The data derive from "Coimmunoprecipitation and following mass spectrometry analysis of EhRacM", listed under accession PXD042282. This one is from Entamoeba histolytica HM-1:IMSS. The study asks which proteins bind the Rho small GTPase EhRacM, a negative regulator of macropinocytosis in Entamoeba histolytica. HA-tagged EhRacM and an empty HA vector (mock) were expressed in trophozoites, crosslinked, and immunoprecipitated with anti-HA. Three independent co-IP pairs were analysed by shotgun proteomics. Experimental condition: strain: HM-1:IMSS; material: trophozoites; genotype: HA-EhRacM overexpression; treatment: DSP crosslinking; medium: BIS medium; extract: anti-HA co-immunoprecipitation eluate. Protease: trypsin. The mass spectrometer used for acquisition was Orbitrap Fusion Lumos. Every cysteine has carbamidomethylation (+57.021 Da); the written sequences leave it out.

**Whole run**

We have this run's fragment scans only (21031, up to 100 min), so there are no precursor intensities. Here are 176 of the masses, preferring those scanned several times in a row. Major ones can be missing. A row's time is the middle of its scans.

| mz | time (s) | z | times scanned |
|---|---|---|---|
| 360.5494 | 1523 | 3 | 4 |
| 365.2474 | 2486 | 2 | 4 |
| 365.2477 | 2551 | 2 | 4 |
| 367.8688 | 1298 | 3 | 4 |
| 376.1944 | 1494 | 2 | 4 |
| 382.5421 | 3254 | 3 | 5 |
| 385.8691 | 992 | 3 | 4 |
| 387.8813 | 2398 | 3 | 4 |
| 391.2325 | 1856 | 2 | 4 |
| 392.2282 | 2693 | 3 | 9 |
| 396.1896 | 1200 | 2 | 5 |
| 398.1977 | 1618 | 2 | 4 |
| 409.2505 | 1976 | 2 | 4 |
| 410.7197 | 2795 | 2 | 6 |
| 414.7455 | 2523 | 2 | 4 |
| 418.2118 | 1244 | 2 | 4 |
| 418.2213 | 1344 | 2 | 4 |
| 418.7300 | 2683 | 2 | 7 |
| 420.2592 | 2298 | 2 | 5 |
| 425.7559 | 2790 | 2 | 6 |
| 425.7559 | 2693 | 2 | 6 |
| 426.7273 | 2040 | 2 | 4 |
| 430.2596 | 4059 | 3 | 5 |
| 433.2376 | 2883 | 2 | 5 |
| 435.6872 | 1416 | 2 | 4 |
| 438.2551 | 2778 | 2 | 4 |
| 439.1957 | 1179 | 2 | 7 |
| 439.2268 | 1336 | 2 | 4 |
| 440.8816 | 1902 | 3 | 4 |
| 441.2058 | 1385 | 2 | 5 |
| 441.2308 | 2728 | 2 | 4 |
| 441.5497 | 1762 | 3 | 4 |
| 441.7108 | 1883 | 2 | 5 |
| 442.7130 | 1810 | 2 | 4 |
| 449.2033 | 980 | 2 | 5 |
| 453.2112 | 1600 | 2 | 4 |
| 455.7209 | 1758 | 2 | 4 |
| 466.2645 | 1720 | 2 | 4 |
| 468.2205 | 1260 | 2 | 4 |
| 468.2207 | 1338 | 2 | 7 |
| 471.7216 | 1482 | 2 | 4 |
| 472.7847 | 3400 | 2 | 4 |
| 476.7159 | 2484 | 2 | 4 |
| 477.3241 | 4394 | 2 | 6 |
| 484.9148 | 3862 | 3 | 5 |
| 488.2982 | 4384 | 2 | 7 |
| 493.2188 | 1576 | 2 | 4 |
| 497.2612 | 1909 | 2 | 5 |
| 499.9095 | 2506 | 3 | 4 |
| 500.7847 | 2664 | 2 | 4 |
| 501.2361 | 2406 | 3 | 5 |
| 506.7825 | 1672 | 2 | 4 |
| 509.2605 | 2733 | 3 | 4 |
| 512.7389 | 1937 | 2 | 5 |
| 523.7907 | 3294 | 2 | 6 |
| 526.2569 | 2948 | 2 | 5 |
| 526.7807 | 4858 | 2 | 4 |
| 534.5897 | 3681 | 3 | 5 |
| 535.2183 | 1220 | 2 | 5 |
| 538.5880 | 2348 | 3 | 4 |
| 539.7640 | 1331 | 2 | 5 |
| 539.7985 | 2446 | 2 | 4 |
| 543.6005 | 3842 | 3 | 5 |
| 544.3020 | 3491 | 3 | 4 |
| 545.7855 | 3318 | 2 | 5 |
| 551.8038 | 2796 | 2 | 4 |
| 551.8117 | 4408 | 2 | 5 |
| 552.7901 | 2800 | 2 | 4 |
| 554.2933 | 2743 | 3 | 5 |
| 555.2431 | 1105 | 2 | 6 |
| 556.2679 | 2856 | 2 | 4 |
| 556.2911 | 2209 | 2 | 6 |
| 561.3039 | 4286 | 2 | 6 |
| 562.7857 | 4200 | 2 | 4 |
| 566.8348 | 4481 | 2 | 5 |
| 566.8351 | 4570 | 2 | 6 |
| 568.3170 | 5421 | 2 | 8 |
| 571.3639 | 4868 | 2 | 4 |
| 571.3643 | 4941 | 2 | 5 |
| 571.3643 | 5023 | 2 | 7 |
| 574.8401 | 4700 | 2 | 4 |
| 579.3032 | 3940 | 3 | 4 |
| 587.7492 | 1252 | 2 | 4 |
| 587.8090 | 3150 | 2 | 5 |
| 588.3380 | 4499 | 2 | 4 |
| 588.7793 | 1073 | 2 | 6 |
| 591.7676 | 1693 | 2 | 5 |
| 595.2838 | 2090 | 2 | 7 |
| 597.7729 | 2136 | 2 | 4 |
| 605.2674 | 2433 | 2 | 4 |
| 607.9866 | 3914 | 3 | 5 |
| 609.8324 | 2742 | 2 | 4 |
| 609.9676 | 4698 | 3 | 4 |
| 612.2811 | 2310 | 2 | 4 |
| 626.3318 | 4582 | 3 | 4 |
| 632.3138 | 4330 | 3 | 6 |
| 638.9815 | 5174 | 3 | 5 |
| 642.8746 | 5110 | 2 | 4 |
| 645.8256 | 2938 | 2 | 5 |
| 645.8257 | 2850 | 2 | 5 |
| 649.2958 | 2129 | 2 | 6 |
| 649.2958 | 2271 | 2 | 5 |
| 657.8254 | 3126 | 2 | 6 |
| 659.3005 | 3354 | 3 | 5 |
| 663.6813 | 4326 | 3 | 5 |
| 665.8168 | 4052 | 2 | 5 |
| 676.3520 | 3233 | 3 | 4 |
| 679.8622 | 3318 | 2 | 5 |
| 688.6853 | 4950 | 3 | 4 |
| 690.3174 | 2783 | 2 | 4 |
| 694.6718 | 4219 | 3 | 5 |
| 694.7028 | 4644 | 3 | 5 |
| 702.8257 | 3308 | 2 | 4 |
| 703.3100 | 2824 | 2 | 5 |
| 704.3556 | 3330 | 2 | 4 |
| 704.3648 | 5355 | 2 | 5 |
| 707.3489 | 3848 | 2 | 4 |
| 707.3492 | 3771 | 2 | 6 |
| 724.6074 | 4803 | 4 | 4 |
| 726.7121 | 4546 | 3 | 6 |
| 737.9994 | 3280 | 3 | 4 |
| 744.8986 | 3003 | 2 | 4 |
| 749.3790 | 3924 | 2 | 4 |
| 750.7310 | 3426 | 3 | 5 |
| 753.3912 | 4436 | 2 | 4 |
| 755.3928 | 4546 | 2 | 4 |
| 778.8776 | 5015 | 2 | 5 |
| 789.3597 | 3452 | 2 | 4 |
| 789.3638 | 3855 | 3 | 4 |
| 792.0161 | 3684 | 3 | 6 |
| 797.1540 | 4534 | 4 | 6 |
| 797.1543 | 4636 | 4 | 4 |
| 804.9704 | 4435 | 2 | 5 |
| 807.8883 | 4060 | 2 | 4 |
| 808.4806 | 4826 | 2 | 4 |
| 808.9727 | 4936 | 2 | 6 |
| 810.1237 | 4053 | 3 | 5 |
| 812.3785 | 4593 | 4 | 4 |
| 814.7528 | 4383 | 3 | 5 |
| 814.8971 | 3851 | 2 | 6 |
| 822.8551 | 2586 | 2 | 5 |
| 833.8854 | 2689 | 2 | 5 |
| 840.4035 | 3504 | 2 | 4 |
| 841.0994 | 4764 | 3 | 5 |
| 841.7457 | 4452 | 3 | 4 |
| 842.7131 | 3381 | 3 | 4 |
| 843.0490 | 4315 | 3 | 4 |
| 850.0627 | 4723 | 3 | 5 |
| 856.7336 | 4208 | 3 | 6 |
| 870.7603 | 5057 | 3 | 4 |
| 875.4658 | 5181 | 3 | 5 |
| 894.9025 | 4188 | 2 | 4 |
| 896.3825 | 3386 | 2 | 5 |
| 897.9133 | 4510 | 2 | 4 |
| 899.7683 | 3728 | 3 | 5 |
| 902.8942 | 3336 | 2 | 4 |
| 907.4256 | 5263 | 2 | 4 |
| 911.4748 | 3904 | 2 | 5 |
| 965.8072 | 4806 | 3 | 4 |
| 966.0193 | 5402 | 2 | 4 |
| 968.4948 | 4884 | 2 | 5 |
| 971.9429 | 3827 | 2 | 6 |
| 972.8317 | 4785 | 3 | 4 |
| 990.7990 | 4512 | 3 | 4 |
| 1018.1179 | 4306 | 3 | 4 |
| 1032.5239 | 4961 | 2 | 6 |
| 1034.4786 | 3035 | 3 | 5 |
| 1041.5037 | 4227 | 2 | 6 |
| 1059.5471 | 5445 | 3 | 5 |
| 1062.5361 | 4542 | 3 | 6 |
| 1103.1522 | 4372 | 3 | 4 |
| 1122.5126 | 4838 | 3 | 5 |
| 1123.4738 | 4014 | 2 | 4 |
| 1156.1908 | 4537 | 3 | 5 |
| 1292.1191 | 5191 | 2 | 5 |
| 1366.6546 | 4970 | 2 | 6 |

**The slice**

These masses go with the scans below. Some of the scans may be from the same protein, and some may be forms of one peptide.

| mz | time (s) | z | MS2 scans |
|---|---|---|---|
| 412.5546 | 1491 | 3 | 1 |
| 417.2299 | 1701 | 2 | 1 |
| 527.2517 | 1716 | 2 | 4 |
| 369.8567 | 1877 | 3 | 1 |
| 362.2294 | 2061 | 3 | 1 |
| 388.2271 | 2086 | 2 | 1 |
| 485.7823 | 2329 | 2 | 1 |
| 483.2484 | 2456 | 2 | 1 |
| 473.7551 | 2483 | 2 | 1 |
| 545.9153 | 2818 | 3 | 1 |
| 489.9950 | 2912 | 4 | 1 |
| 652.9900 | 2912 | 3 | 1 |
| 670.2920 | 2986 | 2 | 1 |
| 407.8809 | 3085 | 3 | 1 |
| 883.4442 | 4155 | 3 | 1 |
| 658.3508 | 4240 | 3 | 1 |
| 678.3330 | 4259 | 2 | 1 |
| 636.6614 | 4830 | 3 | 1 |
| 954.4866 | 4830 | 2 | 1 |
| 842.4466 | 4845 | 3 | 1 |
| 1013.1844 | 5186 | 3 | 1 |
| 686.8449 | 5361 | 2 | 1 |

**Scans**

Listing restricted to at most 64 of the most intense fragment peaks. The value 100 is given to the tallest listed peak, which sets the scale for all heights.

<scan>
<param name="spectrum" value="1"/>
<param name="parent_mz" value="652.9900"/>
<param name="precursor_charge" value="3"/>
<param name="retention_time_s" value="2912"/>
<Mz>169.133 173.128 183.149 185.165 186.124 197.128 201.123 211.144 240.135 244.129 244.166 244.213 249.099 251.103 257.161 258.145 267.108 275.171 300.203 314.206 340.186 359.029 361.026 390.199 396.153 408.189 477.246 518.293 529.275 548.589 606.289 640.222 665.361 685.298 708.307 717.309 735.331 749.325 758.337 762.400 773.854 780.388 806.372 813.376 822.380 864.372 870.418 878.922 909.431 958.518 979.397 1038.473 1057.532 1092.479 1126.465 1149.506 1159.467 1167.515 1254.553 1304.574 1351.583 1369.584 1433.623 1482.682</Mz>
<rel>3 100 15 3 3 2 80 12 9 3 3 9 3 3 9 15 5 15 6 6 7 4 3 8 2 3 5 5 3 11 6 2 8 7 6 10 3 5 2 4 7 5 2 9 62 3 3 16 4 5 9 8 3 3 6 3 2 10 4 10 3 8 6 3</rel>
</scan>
Fragment annotation:
  275.17 y2 +QK
  390.20 y3 +D
  518.29 y4 +K
  665.36 y5 +F
  780.39 y6 +D
  909.43 y7 +E
  1038.47 y8 +E
  1167.52 y9 +E
  1304.57 y10 +H
  1433.62 y11 +E
  717.31 y11²⁺
  773.85 y12²⁺ +I
  822.38 y13²⁺ +P
  548.59 y13³⁺
  878.92 y14²⁺ +I
  201.12 b2 +TV
  314.21 b3 +I
  257.16 y2-H2O
  258.15 y2-NH3
  1149.51 y9-H2O
  708.31 y11-H2O²⁺
  813.38 y13-H2O²⁺
  173.13 a2
  183.15 int. IP-CO
  211.14 int. IP
  244.13 int. KD
  249.10 int. EH-H2O
  267.11 int. EH
  340.19 int. PIE
  396.15 int. EHE
  477.25 int. PIEH
  606.29 int. PIEHE
  735.33 int. PIEHEE
Match: TVIPIEHEEEDFKDQK (confidence 99%)
From: proteasome endopeptidase complex (EHI_148040, C4LSX4)

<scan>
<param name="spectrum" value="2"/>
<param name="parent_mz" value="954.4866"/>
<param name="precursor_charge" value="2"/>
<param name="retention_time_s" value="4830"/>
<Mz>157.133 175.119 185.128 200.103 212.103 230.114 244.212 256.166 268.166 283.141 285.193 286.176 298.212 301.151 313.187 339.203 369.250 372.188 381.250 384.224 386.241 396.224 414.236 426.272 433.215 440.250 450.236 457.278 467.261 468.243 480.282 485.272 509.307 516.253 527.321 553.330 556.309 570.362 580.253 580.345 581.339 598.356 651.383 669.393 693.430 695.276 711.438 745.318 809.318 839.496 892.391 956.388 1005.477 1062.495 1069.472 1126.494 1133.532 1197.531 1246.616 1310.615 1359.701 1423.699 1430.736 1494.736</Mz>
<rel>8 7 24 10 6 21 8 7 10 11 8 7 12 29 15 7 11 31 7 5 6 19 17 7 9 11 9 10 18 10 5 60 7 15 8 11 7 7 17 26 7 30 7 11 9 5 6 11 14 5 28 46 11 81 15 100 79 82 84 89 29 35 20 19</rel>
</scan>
Fragment annotation:
  175.12 y1 +R
  433.22 y5
  580.25 y6 +M[Oxidation]
  695.28 y7 +D
  809.32 y8 +N
  956.39 y9 +F
  1069.47 y10 +I
  1126.49 y11 +G
  1197.53 y12 +A
  1310.62 y13 +L
  1423.70 y14 +I
  1494.74 y15 +A
  185.13 b2 +LA
  286.18 b3 +T
  414.24 b4 +Q
  485.27 b5 +A
  598.36 b6 +I
  711.44 b7 +L
  839.50 b9 +AG
  516.25 y6-CH4SO
  745.32 y8-CH4SO
  892.39 y9-CH4SO
  1005.48 y10-CH4SO
  1062.50 y11-CH4SO
  1133.53 y12-CH4SO
  1246.62 y13-CH4SO
  1359.70 y14-CH4SO
  1430.74 y15-CH4SO
  268.17 b3-H2O
  396.22 b4-H2O
  467.26 b5-H2O
  468.24 b5-NH3
  580.35 b6-H2O
  693.43 b7-H2O
  157.13 a2
  386.24 a4
  457.28 a5
  570.36 a6
  200.10 int. QA
  212.10 int. TQ-H2O
  230.11 int. TQ
  283.14 int. ATQ-H2O
  298.21 int. AIL
  301.15 int. ATQ
  313.19 int. QAI
  369.25 int. AILA
  372.19 int. ATQA
  426.27 int. QAIL
Match: LATQAILAGIFNDM[Oxidation]GSGGR (confidence 99%)
From: proteasome endopeptidase complex (EHI_148040, C4LSX4)

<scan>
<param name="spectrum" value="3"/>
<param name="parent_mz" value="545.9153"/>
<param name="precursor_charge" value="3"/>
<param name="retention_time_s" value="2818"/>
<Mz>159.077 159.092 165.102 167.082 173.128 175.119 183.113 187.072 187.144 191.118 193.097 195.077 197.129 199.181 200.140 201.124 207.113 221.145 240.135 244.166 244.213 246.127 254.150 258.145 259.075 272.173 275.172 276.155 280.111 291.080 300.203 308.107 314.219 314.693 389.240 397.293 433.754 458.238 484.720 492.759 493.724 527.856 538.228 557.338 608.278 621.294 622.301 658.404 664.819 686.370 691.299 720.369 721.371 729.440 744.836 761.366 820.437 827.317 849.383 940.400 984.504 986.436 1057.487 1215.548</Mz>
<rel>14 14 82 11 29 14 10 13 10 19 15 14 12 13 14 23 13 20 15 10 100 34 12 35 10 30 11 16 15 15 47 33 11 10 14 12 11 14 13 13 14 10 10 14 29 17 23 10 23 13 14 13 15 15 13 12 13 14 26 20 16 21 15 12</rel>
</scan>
Fragment annotation:
  276.16 y2 +EK
  389.24 y3 +I
  849.38 y7
  986.44 y8 +H
  493.72 y8²⁺
  1057.49 y9 +A
  1215.55 y11 +SA
  608.28 y11²⁺
  664.82 y12²⁺ +I
  744.84 y13²⁺ +C
  308.11 b2 +FC
  258.15 y2-H2O
  484.72 y8-H2O²⁺
  280.11 a2
Match: FCISAAHTDEDIEK (confidence 99%)
From: serine C-palmitoyltransferase (EHI_152280, C4LSR6)

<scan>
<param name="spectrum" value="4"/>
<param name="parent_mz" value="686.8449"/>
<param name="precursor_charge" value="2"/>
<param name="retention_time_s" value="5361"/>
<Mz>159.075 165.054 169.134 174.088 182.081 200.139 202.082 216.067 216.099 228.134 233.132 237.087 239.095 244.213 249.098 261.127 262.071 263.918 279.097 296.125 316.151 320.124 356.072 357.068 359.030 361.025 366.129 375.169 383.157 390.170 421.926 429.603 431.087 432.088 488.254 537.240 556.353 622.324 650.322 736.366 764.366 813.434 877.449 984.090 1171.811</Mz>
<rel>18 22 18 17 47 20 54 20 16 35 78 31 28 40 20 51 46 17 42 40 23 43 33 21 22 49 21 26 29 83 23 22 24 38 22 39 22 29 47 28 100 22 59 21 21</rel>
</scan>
Fragment annotation:
  182.08 y1 +Y
  296.13 y2 +N
  383.16 y3 +S
  261.13 b2 +M[Oxidation]I
  390.17 b3 +E
  537.24 b4 +F
  650.32 b5 +I
  764.37 b6 +N
  877.45 b7 +I
  279.10 y2-NH3
  366.13 y3-NH3
  233.13 a2
  622.32 a5
  736.37 a6
  174.09 int. SN-CO
  200.14 int. IN-CO
  202.08 int. SN
  228.13 int. IN
Match: M[Oxidation]IEFINILSNY (confidence 99%)
From: serine C-palmitoyltransferase (EHI_152280, C4LSR6)

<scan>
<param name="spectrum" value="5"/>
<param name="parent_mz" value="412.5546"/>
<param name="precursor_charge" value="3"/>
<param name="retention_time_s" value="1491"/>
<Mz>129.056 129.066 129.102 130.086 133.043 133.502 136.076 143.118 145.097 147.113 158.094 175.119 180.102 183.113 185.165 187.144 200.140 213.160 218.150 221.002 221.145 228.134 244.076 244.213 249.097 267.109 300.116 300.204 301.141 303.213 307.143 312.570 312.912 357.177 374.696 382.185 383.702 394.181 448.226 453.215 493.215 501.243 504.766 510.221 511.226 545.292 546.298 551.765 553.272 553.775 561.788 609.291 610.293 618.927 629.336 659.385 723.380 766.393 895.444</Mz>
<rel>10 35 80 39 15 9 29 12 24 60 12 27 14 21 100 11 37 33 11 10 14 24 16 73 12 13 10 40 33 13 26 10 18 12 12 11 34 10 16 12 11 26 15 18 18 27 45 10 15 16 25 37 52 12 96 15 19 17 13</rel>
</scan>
Fragment annotation:
  147.11 y1 +K
  303.21 y2 +R
  629.34 y5 +PND
  766.39 y6 +H
  383.70 y6²⁺
  895.44 y7 +E
  448.23 y7²⁺
  504.77 y8²⁺ +I
  561.79 y9²⁺ +N
  228.13 b2 +LN
  129.10 y1-H2O
  130.09 y1-NH3
  374.70 y6-H2O²⁺
  553.27 y9-NH3²⁺
  200.14 a2
  357.18 int. NIE
  553.78 y9-NH3²⁺ iso1
Match: LNIEHPNDRK (confidence 99%)
From: proteasome endopeptidase complex (EHI_148040, C4LSX4)

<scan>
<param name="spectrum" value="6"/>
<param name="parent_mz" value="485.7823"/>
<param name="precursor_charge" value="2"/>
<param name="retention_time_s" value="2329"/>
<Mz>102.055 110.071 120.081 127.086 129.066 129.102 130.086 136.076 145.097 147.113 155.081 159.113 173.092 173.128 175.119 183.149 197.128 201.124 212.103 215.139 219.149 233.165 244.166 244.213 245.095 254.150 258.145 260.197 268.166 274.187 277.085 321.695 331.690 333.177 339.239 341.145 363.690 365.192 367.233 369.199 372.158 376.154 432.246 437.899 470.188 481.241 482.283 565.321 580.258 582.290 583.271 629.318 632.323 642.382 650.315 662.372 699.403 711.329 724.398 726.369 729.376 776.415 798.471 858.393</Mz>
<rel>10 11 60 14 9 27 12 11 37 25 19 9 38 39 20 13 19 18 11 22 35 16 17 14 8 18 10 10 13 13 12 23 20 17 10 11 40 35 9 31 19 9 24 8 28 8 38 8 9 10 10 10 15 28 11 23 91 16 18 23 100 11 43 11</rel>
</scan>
Fragment annotation:
  147.11 y1 +K
  333.18 y3 +AD
  432.25 y4 +V
  642.38 y6 +PI
  321.70 y6²⁺
  699.40 y7 +G
  798.47 y8 +V
  173.09 b2 +AT
  129.10 y1-H2O
  130.09 y1-NH3
  155.08 b2-H2O
  254.15 b3-H2O
  145.10 a2
  244.17 a3
  258.15 int. TVG
  268.17 int. GPI
  367.23 int. VGPI
Match: ATVGPIVADK (confidence 99%)
From: proteasome endopeptidase complex (EHI_148040, C4LSX4)
Likely interfering peptide: ELM[Oxidation]EVNPM[Oxidation]IGHR (3+, m/z 486.57): y1 175.12, y3 369.20, y4 482.28, y5 629.32, y6 726.37

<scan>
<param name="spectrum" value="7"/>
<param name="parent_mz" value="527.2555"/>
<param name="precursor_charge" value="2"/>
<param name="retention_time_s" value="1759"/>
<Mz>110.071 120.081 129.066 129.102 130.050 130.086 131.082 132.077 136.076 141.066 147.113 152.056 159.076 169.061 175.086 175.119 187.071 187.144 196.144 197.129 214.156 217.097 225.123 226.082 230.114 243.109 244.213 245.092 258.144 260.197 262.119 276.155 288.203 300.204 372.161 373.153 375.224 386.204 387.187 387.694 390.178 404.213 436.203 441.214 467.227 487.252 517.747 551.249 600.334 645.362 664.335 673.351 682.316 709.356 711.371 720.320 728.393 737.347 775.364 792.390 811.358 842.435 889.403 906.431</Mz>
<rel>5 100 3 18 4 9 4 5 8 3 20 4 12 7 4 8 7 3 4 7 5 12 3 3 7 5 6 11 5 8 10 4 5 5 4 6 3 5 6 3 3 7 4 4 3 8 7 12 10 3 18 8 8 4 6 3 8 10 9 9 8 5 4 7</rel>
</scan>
Fragment annotation:
  147.11 y1 +K
  276.16 y2 +E
  404.21 y3 +Q
  551.25 y4 +M[Oxidation]
  664.34 y5 +L
  792.39 y6 +Q
  906.43 y7 +N
  262.12 b2 +FN
  390.18 b3 +Q
  129.10 y1-H2O
  130.09 y1-NH3
  258.14 y2-H2O
  386.20 y3-H2O
  387.19 y3-NH3
  487.25 y4-CH4SO
  600.33 y5-CH4SO
  728.39 y6-CH4SO
  775.36 y6-NH3
  387.69 y6-H2O²⁺
  842.44 y7-CH4SO
  245.09 b2-NH3
  372.16 b3-H2O
  373.15 b3-NH3
  243.11 int. NQ
  120.08 imm. F
Match: FNQLM[Oxidation]QEK (confidence 99%)
From: serine C-palmitoyltransferase (EHI_152280, C4LSR6)

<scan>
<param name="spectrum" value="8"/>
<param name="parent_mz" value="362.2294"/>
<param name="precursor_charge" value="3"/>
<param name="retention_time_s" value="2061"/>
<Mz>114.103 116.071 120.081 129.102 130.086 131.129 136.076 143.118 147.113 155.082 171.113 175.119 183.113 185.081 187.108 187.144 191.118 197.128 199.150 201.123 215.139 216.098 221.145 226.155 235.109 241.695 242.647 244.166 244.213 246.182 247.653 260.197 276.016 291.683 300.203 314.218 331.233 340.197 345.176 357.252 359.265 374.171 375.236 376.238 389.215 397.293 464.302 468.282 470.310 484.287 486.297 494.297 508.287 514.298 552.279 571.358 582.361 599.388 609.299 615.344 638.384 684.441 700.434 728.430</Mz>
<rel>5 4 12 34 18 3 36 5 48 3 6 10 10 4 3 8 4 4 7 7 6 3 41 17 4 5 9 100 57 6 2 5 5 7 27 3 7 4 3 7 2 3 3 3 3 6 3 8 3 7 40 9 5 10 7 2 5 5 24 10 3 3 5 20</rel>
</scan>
Fragment annotation:
  147.11 y1 +K
  244.17 y2 +P
  300.20 y5²⁺ +LKN
  700.43 y6 +T
  486.30 b5
  599.39 b6 +L
  129.10 y1-H2O
  130.09 y1-NH3
  226.16 y2-H2O
  340.20 y3-H2O
  582.36 y5-NH3
  291.68 y5-NH3²⁺
  468.28 b5-H2O
Match: IASLTLKNPK (confidence 98%)
From: Uncharacterized protein (EHI_177020, C4LY27)

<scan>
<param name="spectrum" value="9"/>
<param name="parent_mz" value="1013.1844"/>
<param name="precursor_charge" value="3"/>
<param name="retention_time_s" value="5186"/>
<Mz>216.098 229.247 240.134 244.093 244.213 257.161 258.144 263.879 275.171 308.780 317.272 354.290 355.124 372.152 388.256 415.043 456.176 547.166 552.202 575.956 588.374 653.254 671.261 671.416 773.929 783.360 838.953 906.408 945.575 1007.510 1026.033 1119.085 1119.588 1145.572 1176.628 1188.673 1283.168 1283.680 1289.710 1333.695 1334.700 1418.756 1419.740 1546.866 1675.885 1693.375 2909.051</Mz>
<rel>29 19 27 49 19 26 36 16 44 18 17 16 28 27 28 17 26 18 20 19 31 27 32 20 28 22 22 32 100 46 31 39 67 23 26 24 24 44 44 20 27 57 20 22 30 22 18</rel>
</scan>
Fragment annotation:
  275.17 y2 +QK
  388.26 y3 +L
  588.37 y5 +SL
  945.58 y8 +PIF
  1188.67 y10 +NE
  1289.71 y11 +T
  1418.76 y12 +E
  1546.87 y13 +K
  773.93 y13²⁺
  1675.89 y14 +E
  1026.03 y17²⁺ +FDI
  1119.09 y19²⁺ +SV
  1283.17 y22²⁺ +NTL
  1333.70 y23²⁺ +T
  244.09 b2 +QD
  372.15 b3 +Q
  257.16 y2-H2O
  258.14 y2-NH3
  355.12 b3-NH3
  456.18 b4-NH3
  671.26 b6-NH3
  783.36 b7-H2O
  216.10 a2
  1007.51 parent-NH3³⁺
  671.42 int. PIFSLL
  1119.59 y19²⁺ iso1
  1283.68 y22²⁺ iso1
Match: QDQTNTLSVFDIEKETNEPIFSLLQK (confidence 99%)
From: Eukaryotic translation initiation factor 2A (EHI_200070, C4M7M0)

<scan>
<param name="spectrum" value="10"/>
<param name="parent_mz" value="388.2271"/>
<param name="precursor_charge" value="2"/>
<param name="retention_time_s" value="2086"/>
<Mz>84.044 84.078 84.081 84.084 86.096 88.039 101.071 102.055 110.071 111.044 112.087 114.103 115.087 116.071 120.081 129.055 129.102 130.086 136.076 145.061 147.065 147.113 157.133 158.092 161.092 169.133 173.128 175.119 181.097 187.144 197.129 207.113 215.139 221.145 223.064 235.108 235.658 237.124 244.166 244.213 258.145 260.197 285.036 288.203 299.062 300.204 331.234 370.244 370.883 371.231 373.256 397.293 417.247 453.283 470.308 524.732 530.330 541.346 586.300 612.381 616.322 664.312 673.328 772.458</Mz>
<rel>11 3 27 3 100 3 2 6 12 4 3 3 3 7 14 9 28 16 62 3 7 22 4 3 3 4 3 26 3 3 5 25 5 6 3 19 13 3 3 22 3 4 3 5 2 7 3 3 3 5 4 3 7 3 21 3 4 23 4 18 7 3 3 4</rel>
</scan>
Fragment annotation:
  175.12 y1 +R
  373.26 y3 +VV
  470.31 y4 +P
  235.66 y4²⁺
  541.35 y5 +A
  612.38 y6 +A
  235.11 b2 +YA
  158.09 y1-NH3
  453.28 y4-NH3
  207.11 a2
  112.09 imm. R-NH3
  136.08 imm. Y
Match: YAAPVVR (confidence 98%)
From: Uncharacterized protein (EHI_135200, C4M106)

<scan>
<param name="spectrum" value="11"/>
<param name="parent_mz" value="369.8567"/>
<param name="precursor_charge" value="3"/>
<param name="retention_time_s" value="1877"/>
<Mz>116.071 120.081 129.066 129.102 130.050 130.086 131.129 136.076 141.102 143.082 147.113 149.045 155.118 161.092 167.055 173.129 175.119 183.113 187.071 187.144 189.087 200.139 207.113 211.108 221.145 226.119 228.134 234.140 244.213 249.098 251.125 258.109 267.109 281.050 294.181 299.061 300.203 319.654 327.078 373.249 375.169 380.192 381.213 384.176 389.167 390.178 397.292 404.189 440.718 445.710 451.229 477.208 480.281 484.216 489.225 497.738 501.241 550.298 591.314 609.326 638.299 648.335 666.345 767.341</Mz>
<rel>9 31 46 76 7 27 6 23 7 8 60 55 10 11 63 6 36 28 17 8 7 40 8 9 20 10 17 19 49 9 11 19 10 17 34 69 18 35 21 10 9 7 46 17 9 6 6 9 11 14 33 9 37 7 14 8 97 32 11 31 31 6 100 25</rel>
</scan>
Compared with scan 5, the neutral mass is about 128.09 Da lighter. Shared peaks include scan 5's b2. Moved by the same mass, divided by the ion's charge: scan 5's y2 to 175.12 (y1 here), y5 to 501.24 (y4 here), y6 to 638.30 (y5 here), y6²⁺ to 319.65 (y5²⁺ here), y7 to 767.34 (y6 here).
Fragment annotation:
  175.12 y1 +R
  404.19 y3 +ND
  501.24 y4 +P
  251.13 y4²⁺
  638.30 y5 +H
  319.65 y5²⁺
  767.34 y6 +E
  384.18 y6²⁺
  440.72 y7²⁺ +I
  497.74 y8²⁺ +N
  228.13 b2 +LN
  484.22 y4-NH3
  375.17 y6-H2O²⁺
  489.23 y8-NH3²⁺
  211.11 b2-NH3
  200.14 a2
  380.19 int. IEH
Match: LNIEHPNDR (confidence 99%)
From: proteasome endopeptidase complex (EHI_148040, C4LSX4)

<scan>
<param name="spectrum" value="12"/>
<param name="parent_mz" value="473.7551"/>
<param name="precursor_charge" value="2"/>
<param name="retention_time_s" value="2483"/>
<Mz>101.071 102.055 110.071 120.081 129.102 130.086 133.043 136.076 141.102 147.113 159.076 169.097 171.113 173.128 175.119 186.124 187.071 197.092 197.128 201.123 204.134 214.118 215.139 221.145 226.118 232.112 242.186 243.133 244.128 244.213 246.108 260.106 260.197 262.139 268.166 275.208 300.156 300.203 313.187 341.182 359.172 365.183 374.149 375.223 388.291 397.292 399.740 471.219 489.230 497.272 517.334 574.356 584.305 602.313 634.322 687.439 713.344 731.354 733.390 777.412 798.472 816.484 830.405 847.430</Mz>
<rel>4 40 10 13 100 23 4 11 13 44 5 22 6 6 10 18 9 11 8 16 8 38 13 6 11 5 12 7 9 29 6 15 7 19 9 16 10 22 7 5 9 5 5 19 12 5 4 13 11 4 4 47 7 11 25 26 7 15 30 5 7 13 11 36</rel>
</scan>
Fragment annotation:
  147.11 y1 +K
  262.14 y2 +D
  375.22 y3 +I
  634.32 y5 +CV
  733.39 y6 +V
  847.43 y7 +N
  214.12 b2 +VN
  313.19 b3 +V
  129.10 y1-H2O
  130.09 y1-NH3
  244.13 y2-H2O
  830.41 y7-NH3
  197.09 b2-NH3
  186.12 a2
  359.17 int. VCV
  374.15 int. NVC
  133.04 imm. C(cam)
Match: VNVCVIDK (confidence 99%)
From: proteasome endopeptidase complex (EHI_148040, C4LSX4)

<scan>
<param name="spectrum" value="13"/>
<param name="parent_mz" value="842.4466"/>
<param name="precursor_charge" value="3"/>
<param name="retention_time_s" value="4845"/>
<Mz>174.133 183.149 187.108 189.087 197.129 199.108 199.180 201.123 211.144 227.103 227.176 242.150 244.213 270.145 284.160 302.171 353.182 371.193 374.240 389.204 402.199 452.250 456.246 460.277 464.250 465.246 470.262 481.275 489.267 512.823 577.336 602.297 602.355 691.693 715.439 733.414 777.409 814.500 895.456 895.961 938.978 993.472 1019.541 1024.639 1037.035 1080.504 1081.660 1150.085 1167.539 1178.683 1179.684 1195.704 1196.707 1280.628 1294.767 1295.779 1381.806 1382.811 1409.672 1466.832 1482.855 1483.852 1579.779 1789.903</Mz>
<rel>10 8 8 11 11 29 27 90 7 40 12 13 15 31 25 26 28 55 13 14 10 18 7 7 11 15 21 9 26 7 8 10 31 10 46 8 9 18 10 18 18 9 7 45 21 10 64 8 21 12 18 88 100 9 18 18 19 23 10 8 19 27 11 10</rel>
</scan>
Fragment annotation:
  465.25 y4
  602.30 y5 +H
  993.47 y8 +YDI
  1080.50 y9 +S
  1167.54 y10 +S
  1280.63 y11 +L
  1409.67 y12 +E
  1579.78 y14 +GL
  1789.90 y16 +PI
  895.46 y16²⁺
  938.98 y17²⁺ +S
  1037.04 y19²⁺ +PV
  1150.09 y21²⁺ +PE
  227.18 b2 +IL
  199.18 a2
  895.96 y16²⁺ iso1
Match: ILPEPVSPIGLELSSYDIHGFNK (confidence 90%)
From: serine C-palmitoyltransferase (EHI_152280, C4LSR6)
Likely interfering peptide: TVTSVNGPLVILDNIK (2+, m/z 841.99): b2 201.12, b3 302.17, y3 374.24, b4 389.20, y4 489.27, y6 715.44, y7 814.50, y9 1024.64, y10 1081.66, y11 1195.70, y12 1294.77, y13 1381.81, y14 1482.86

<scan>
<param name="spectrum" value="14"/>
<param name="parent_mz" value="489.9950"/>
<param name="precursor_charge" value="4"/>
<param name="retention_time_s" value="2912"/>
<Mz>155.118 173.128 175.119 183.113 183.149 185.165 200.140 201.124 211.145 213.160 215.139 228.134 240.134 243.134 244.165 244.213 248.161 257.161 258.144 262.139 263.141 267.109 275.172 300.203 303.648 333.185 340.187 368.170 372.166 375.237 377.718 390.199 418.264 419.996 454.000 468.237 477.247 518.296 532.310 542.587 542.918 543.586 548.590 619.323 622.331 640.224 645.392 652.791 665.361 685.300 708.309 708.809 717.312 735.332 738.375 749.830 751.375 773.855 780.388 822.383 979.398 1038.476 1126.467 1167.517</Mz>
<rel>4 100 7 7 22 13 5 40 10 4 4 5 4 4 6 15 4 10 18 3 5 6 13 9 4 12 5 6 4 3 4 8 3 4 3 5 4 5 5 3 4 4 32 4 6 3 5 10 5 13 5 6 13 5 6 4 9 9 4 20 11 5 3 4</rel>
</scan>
Same neutral mass as scan 1, in a different charge state and at about the same time. Recurring here: that scan's y5, y6, y8, y9, y11²⁺, y12²⁺, y13²⁺ and y13³⁺.
Fragment annotation:
  275.17 y2 +QK
  390.20 y3 +D
  518.30 y4 +K
  665.36 y5 +F
  333.19 y5²⁺
  780.39 y6 +D
  1038.48 y8 +EE
  1167.52 y9 +E
  652.79 y10²⁺ +H
  717.31 y11²⁺ +E
  773.86 y12²⁺ +I
  822.38 y13²⁺ +P
  548.59 y13³⁺
  201.12 b2 +TV
  257.16 y2-H2O
  258.14 y2-NH3
  708.31 y11-H2O²⁺
  183.11 b2-H2O
  173.13 a2
  183.15 int. IP-CO
  185.17 int. VI-CO
  211.15 int. IP
  213.16 int. VI
  215.14 int. IE-CO
  243.13 int. IE
  267.11 int. EH
  340.19 int. PIE
  477.25 int. PIEH
  735.33 int. PIEHEE
  708.81 y11-H2O²⁺ iso1
Match: TVIPIEHEEEDFKDQK (confidence 99%)
From: proteasome endopeptidase complex (EHI_148040, C4LSX4)
Likely interfering peptide: YHAYESALNAVTK (3+, m/z 489.58): y2 248.16, b3 372.17, y4 418.26, y5 532.31, y6 645.39

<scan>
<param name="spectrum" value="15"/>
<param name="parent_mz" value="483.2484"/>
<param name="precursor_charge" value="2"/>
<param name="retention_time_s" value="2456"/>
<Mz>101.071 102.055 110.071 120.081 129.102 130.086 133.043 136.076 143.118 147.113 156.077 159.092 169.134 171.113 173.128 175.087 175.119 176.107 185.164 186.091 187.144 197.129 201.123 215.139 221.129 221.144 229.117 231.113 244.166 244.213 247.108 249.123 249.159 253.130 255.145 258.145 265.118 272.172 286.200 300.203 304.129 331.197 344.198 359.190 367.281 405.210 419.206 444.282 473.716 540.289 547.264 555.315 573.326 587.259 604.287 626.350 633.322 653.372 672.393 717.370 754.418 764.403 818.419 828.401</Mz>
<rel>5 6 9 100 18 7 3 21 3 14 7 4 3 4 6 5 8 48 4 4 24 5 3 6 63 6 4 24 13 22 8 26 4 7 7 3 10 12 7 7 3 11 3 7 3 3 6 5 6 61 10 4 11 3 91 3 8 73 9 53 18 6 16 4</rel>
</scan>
Fragment annotation:
  175.12 y1 +R
  272.17 y2 +P
  419.21 y3 +M[Oxidation]
  547.26 y4 +Q
  604.29 y5 +G
  717.37 y6 +I
  359.19 y6²⁺
  818.42 y7 +T
  249.12 b2 +FT
  255.15 y2-NH3
  540.29 y5-CH4SO
  587.26 y5-NH3
  653.37 y6-CH4SO
  754.42 y7-CH4SO
  231.11 b2-H2O
  344.20 b3-H2O
  221.13 a2
  143.12 int. IG-CO
  171.11 int. IG
  187.14 int. TI-CO
  197.13 int. TI-H2O
  215.14 int. TI
  101.07 imm. Q
  120.08 imm. F
Match: FTIGQM[Oxidation]PR (confidence 99%)
From: proteasome endopeptidase complex (EHI_148040, C4LSX4)
Likely interfering peptide: EYVEISPK (2+, m/z 482.75): y1 147.11, y2 244.17, y3 331.20, y4 444.28, y5 573.33, y6 672.39

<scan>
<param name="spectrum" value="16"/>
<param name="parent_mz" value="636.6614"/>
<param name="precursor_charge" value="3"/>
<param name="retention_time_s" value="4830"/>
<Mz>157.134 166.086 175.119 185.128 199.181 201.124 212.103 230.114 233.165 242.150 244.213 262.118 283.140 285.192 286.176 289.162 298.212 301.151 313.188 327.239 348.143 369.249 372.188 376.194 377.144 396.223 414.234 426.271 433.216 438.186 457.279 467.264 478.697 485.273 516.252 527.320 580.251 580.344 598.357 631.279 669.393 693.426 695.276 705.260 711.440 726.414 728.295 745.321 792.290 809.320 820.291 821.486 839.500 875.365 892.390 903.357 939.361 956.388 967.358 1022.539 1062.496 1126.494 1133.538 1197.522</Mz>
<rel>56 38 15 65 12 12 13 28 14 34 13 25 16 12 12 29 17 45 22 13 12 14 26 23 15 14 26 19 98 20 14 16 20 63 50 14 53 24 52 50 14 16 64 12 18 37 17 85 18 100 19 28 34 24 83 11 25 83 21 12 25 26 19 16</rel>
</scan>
The same neutral mass as scan 2, in a different charge state and at about the same time. The peaks in common include that scan's y1, y5, y6, y7, y8, y9, y11 and y12.
Fragment annotation:
  175.12 y1 +R
  289.16 y3 +GG
  376.19 y4 +S
  433.22 y5 +G
  580.25 y6 +M[Oxidation]
  695.28 y7 +D
  348.14 y7²⁺
  809.32 y8 +N
  956.39 y9 +F
  478.70 y9²⁺
  1126.49 y11 +GI
  1197.52 y12 +A
  185.13 b2 +LA
  286.18 b3 +T
  414.23 b4 +Q
  485.27 b5 +A
  598.36 b6 +I
  711.44 b7 +L
  839.50 b9 +AG
  516.25 y6-CH4SO
  631.28 y7-CH4SO
  745.32 y8-CH4SO
  792.29 y8-NH3
  892.39 y9-CH4SO
  939.36 y9-NH3
  1062.50 y11-CH4SO
  1133.54 y12-CH4SO
  396.22 b4-H2O
  467.26 b5-H2O
  580.34 b6-H2O
  693.43 b7-H2O
  821.49 b9-H2O
  157.13 a2
  457.28 a5
  212.10 int. TQ-H2O
  230.11 int. TQ
  242.15 int. LAG
  262.12 int. FN
  283.14 int. ATQ-H2O
  298.21 int. AIL
  301.15 int. ATQ
  313.19 int. QAI
  369.25 int. AILA
  372.19 int. ATQA
  377.14 int. FND
  426.27 int. QAIL
Match: LATQAILAGIFNDM[Oxidation]GSGGR (confidence 99%)
From: proteasome endopeptidase complex (EHI_148040, C4LSX4)

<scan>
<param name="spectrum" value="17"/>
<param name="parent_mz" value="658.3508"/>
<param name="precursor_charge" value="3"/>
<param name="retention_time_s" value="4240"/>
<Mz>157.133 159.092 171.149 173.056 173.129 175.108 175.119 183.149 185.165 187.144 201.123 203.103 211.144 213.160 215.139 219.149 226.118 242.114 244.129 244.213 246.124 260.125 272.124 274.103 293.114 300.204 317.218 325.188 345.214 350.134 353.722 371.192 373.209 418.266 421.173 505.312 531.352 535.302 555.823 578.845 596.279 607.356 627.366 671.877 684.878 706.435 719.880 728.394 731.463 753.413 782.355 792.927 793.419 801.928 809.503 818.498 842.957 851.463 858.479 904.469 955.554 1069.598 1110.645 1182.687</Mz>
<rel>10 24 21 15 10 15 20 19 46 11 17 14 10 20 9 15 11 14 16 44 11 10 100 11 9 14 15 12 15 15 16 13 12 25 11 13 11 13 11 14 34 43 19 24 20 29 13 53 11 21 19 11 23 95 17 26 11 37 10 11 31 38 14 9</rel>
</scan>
Fragment annotation:
  317.22 y3 +GIK
  418.27 y4 +T
  531.35 y5 +I
  731.46 y7 +SI
  818.50 y8 +S
  955.55 y9 +H
  1069.60 y10 +N
  535.30 y10²⁺
  1182.69 y11 +L
  627.37 y12²⁺ +A
  684.88 y13²⁺ +D
  728.39 y14²⁺ +S
  801.93 y15²⁺ +F
  851.46 y16²⁺ +V
  173.06 b2 +GD
  272.12 b3 +V
  371.19 b4 +V
  201.12 y4-NH3²⁺
  719.88 y14-NH3²⁺
  792.93 y15-H2O²⁺
  793.42 y15-NH3²⁺
  244.13 a3
  187.14 int. IT-CO
  215.14 int. IT
  274.10 int. SDA
  350.13 int. FSD
  421.17 int. FSDA
Match: GDVVFSDALNHSSIITGIK (confidence 99%)
From: serine C-palmitoyltransferase (EHI_152280, C4LSR6)

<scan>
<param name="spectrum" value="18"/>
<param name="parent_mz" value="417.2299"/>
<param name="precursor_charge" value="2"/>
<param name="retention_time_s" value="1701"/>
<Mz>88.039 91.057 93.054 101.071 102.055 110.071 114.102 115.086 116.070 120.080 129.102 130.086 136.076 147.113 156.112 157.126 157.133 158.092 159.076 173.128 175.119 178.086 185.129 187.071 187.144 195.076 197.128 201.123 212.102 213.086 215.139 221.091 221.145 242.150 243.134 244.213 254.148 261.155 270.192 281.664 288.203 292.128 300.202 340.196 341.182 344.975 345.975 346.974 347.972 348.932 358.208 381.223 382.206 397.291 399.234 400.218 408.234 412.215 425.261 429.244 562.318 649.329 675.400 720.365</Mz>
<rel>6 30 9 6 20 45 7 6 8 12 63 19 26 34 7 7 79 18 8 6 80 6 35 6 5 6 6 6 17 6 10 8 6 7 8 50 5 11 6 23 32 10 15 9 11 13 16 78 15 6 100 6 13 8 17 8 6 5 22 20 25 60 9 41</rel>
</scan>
Fragment annotation:
  147.11 y1 +K
  261.16 y2 +N
  358.21 y3 +P
  429.24 y4 +A
  649.33 y6 +GY
  720.37 y7 +A
  185.13 b2 +LA
  242.15 b3 +G
  129.10 y1-H2O
  130.09 y1-NH3
  340.20 y3-H2O
  341.18 y3-NH3
  412.22 y4-NH3
  157.13 a2
  292.13 int. AGY
  136.08 imm. Y
Match: LAGYAPNK (confidence 99%)
From: Eukaryotic translation initiation factor 2A (EHI_200070, C4M7M0)

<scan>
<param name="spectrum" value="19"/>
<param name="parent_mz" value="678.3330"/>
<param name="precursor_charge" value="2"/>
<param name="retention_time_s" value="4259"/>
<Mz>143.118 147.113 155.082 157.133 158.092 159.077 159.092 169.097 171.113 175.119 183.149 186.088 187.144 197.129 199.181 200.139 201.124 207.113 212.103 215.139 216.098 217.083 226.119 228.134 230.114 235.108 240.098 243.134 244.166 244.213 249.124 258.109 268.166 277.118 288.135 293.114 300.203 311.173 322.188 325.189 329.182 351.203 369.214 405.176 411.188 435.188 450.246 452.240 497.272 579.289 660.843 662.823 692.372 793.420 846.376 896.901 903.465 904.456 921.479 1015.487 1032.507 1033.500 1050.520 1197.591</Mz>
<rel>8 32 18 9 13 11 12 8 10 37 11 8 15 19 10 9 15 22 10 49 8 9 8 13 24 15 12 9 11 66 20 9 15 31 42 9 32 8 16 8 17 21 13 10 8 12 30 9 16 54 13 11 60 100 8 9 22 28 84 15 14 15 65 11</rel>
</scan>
Fragment annotation:
  175.12 y1 +R
  322.19 y2 +F
  450.25 y3 +Q
  579.29 y4 +E
  692.37 y5 +L
  793.42 y6 +T
  921.48 y7 +Q
  1050.52 y8 +E
  1197.59 y9 +F
  159.08 b2 +AS
  435.19 b4 +FE
  158.09 y1-NH3
  903.47 y7-H2O
  904.46 y7-NH3
  452.24 y7-H2O²⁺
  1032.51 y8-H2O
  1033.50 y8-NH3
  288.14 b3-H2O
  187.14 int. TL-CO
  197.13 int. TL-H2O
  207.11 int. SF-CO
  212.10 int. QT-H2O
  215.14 int. TL
  230.11 int. QT
  235.11 int. SF
  240.10 int. EQ-H2O
  243.13 int. LE
  249.12 int. FE-CO
  258.11 int. EQ
  277.12 int. FE
  405.18 int. FEQ
Match: ASFEQTLEQFR (confidence 99%)
From: DNA-directed RNA polymerase subunit (EHI_121760, A0A8U0WPB3)

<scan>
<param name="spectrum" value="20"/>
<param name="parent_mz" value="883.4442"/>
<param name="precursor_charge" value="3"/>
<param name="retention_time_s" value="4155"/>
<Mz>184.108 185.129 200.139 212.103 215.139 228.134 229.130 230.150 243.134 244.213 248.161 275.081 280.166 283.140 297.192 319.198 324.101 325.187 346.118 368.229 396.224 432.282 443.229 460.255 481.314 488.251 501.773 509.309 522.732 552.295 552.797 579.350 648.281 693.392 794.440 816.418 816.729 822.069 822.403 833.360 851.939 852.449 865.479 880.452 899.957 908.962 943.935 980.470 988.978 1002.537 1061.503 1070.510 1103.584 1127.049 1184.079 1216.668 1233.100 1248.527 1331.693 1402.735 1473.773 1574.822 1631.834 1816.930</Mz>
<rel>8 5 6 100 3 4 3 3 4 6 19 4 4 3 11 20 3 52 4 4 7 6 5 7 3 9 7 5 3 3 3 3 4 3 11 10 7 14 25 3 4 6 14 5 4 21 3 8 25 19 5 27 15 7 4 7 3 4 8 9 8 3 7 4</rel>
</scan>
Fragment annotation:
  248.16 y2 +TK
  319.20 y3 +A
  432.28 y4 +I
  579.35 y5 +F
  693.39 y6 +N
  794.44 y7 +T
  865.48 y8 +A
  1002.54 y9 +H
  501.77 y9²⁺
  1103.58 y10 +T
  552.30 y10²⁺
  1216.67 y11 +L
  1331.69 y12 +D
  1402.74 y13 +A
  1473.77 y14 +A
  1574.82 y15 +T
  1631.83 y16 +G
  816.42 y16²⁺
  851.94 y17²⁺ +A
  880.45 y18²⁺ +G
  1816.93 y19 +G
  908.96 y19²⁺
  988.98 y20²⁺ +C
  1070.51 y21²⁺ +Y
  1127.05 y22²⁺ +I
  1184.08 y23²⁺ +N
  822.07 y24³⁺ +P
  185.13 b2 +LA
  396.22 b4 +PN
  509.31 b5 +I
  230.15 y2-H2O
  899.96 y19-H2O²⁺
  980.47 y20-NH3²⁺
  1061.50 y21-H2O²⁺
  368.23 a4
  481.31 a5
  184.11 int. PN-CO
  200.14 int. NI-CO
  212.10 int. PN
  215.14 int. LT
  228.13 int. NI
  275.08 int. CGG
  283.14 int. APN
  324.10 int. YC
  325.19 int. PNI
  346.12 int. CGGA
  488.25 int. PNIY
  648.28 int. PNIYC
  552.80 y10²⁺ iso1
  822.40 y24³⁺ iso1
Match: LAPNIYCGGAGTAADLTHATNFIATK (confidence 99%)
From: proteasome endopeptidase complex (EHI_148040, C4LSX4)

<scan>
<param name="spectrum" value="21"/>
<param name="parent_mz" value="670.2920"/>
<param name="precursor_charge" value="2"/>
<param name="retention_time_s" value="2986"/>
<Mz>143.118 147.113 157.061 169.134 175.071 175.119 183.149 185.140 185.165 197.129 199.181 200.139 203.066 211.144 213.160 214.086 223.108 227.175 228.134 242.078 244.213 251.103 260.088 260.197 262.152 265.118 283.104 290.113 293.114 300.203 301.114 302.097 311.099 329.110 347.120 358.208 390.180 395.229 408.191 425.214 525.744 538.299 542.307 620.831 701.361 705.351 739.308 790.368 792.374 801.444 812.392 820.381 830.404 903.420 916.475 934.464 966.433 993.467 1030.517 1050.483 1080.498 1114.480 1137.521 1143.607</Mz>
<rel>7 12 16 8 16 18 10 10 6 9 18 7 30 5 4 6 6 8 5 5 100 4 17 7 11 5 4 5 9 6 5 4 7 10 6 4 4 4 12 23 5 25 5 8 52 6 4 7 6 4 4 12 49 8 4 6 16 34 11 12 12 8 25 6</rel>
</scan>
Fragment annotation:
  175.12 y1 +R
  262.15 y2 +S
  425.21 y3 +Y
  538.30 y4 +I
  701.36 y5 +Y
  830.40 y6 +E
  993.47 y7 +Y
  1080.50 y8 +S
  1137.52 y9 +G
  203.07 b2 +SD
  260.09 b3 +G
  347.12 b4 +S
  408.19 y3-NH3
  812.39 y6-H2O
  242.08 b3-H2O
  329.11 b4-H2O
  175.07 a2
  223.11 int. SY-CO
  251.10 int. SY
  265.12 int. YE-CO
  293.11 int. YE
Match: SDGSYEYIYSR (confidence 99%)
From: Uncharacterized protein (EHI_135200, C4M106)

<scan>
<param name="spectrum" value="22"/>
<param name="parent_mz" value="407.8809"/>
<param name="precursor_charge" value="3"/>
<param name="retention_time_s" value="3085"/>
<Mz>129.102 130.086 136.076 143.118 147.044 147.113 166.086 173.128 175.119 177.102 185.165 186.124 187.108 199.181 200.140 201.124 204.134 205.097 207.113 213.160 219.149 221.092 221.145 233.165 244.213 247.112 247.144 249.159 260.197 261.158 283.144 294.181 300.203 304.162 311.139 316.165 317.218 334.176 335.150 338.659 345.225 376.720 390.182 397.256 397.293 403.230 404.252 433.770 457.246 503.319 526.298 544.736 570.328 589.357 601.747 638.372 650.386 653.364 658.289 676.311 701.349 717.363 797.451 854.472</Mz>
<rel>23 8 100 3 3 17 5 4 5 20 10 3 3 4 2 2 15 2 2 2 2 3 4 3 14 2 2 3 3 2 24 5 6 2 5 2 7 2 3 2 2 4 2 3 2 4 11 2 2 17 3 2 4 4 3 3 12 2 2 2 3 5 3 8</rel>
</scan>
Fragment annotation:
  147.11 y1 +K
  260.20 y2 +L
  397.26 y3 +H
  526.30 y4 +E
  797.45 y7 +GTL
  854.47 y8 +G
  205.10 b2 +GF
  129.10 y1-H2O
  130.09 y1-NH3
  177.10 a2
  136.08 imm. Y
Match: GFYGGTLEHLK (confidence 99%)
From: serine C-palmitoyltransferase (EHI_152280, C4LSR6)
Likely interfering peptide: YFVSIGK (2+, m/z 407.23): y2 204.13, b2 311.14, y3 317.22, y4 404.25, y5 503.32, y6 650.39

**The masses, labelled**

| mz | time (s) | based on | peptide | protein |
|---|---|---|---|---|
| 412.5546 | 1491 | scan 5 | LNIEHPNDRK | proteasome endopeptidase complex (C4LSX4) |
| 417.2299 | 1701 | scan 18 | LAGYAPNK | Eukaryotic translation initiation factor 2A (C4M7M0) |
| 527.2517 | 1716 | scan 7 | FNQLM[Oxidation]QEK | serine C-palmitoyltransferase (C4LSR6) |
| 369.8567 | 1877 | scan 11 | LNIEHPNDR | proteasome endopeptidase complex (C4LSX4) |
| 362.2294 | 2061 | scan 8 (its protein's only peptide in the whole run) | IASLTLKNPK | Uncharacterized protein (C4LY27) (rests on one peptide) |
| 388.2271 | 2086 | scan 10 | YAAPVVR | Uncharacterized protein (C4M106) |
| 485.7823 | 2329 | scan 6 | ATVGPIVADK | proteasome endopeptidase complex (C4LSX4) |
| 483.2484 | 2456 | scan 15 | FTIGQM[Oxidation]PR | proteasome endopeptidase complex (C4LSX4) |
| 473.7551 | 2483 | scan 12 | VNVCVIDK | proteasome endopeptidase complex (C4LSX4) |
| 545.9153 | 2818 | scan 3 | FCISAAHTDEDIEK | serine C-palmitoyltransferase (C4LSR6) |
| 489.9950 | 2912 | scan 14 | TVIPIEHEEEDFKDQK | proteasome endopeptidase complex (C4LSX4) |
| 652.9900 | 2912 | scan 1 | TVIPIEHEEEDFKDQK | proteasome endopeptidase complex (C4LSX4) |
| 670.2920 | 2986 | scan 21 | SDGSYEYIYSR | Uncharacterized protein (C4M106) |
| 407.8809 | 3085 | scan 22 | GFYGGTLEHLK | serine C-palmitoyltransferase (C4LSR6) |
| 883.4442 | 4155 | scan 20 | LAPNIYCGGAGTAADLTHATNFIATK | proteasome endopeptidase complex (C4LSX4) |
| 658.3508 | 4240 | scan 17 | GDVVFSDALNHSSIITGIK | serine C-palmitoyltransferase (C4LSR6) |
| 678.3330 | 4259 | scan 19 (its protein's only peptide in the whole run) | ASFEQTLEQFR | DNA-directed RNA polymerase subunit (A0A8U0WPB3) (rests on one peptide) |
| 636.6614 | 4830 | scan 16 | LATQAILAGIFNDM[Oxidation]GSGGR | proteasome endopeptidase complex (C4LSX4) |
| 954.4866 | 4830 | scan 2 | LATQAILAGIFNDM[Oxidation]GSGGR | proteasome endopeptidase complex (C4LSX4) |
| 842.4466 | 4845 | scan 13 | ILPEPVSPIGLELSSYDIHGFNK | serine C-palmitoyltransferase (C4LSR6) |
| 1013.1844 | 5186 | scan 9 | QDQTNTLSVFDIEKETNEPIFSLLQK | Eukaryotic translation initiation factor 2A (C4M7M0) |
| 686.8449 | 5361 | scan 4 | M[Oxidation]IEFINILSNY | serine C-palmitoyltransferase (C4LSR6) |

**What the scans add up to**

- Scans 1, 2, 5, 6, 11, 12, 14, 15, 16 and 20: 8 peptides of proteasome endopeptidase complex (EHI_148040, C4LSX4). These scans cover residues 47-56, 64-89, 95-102, 181-207, 214-223 and 242-257 of its 262 residues.
- Scans 3, 4, 7, 13, 17 and 22: 6 peptides of serine C-palmitoyltransferase (EHI_152280, C4LSR6). These scans cover residues 200-218, 452-465, 523-545, 569-579, 800-807 and 873-883 of its 883 residues.
- Scans 9 and 18: 2 peptides of Eukaryotic translation initiation factor 2A (EHI_200070, C4M7M0). These scans cover residues 38-45 and 109-134 of its 493 residues.
- Scans 10 and 21: 2 peptides of Uncharacterized protein (EHI_135200, C4M106). These scans cover residues 49-55 and 184-194 of its 211 residues.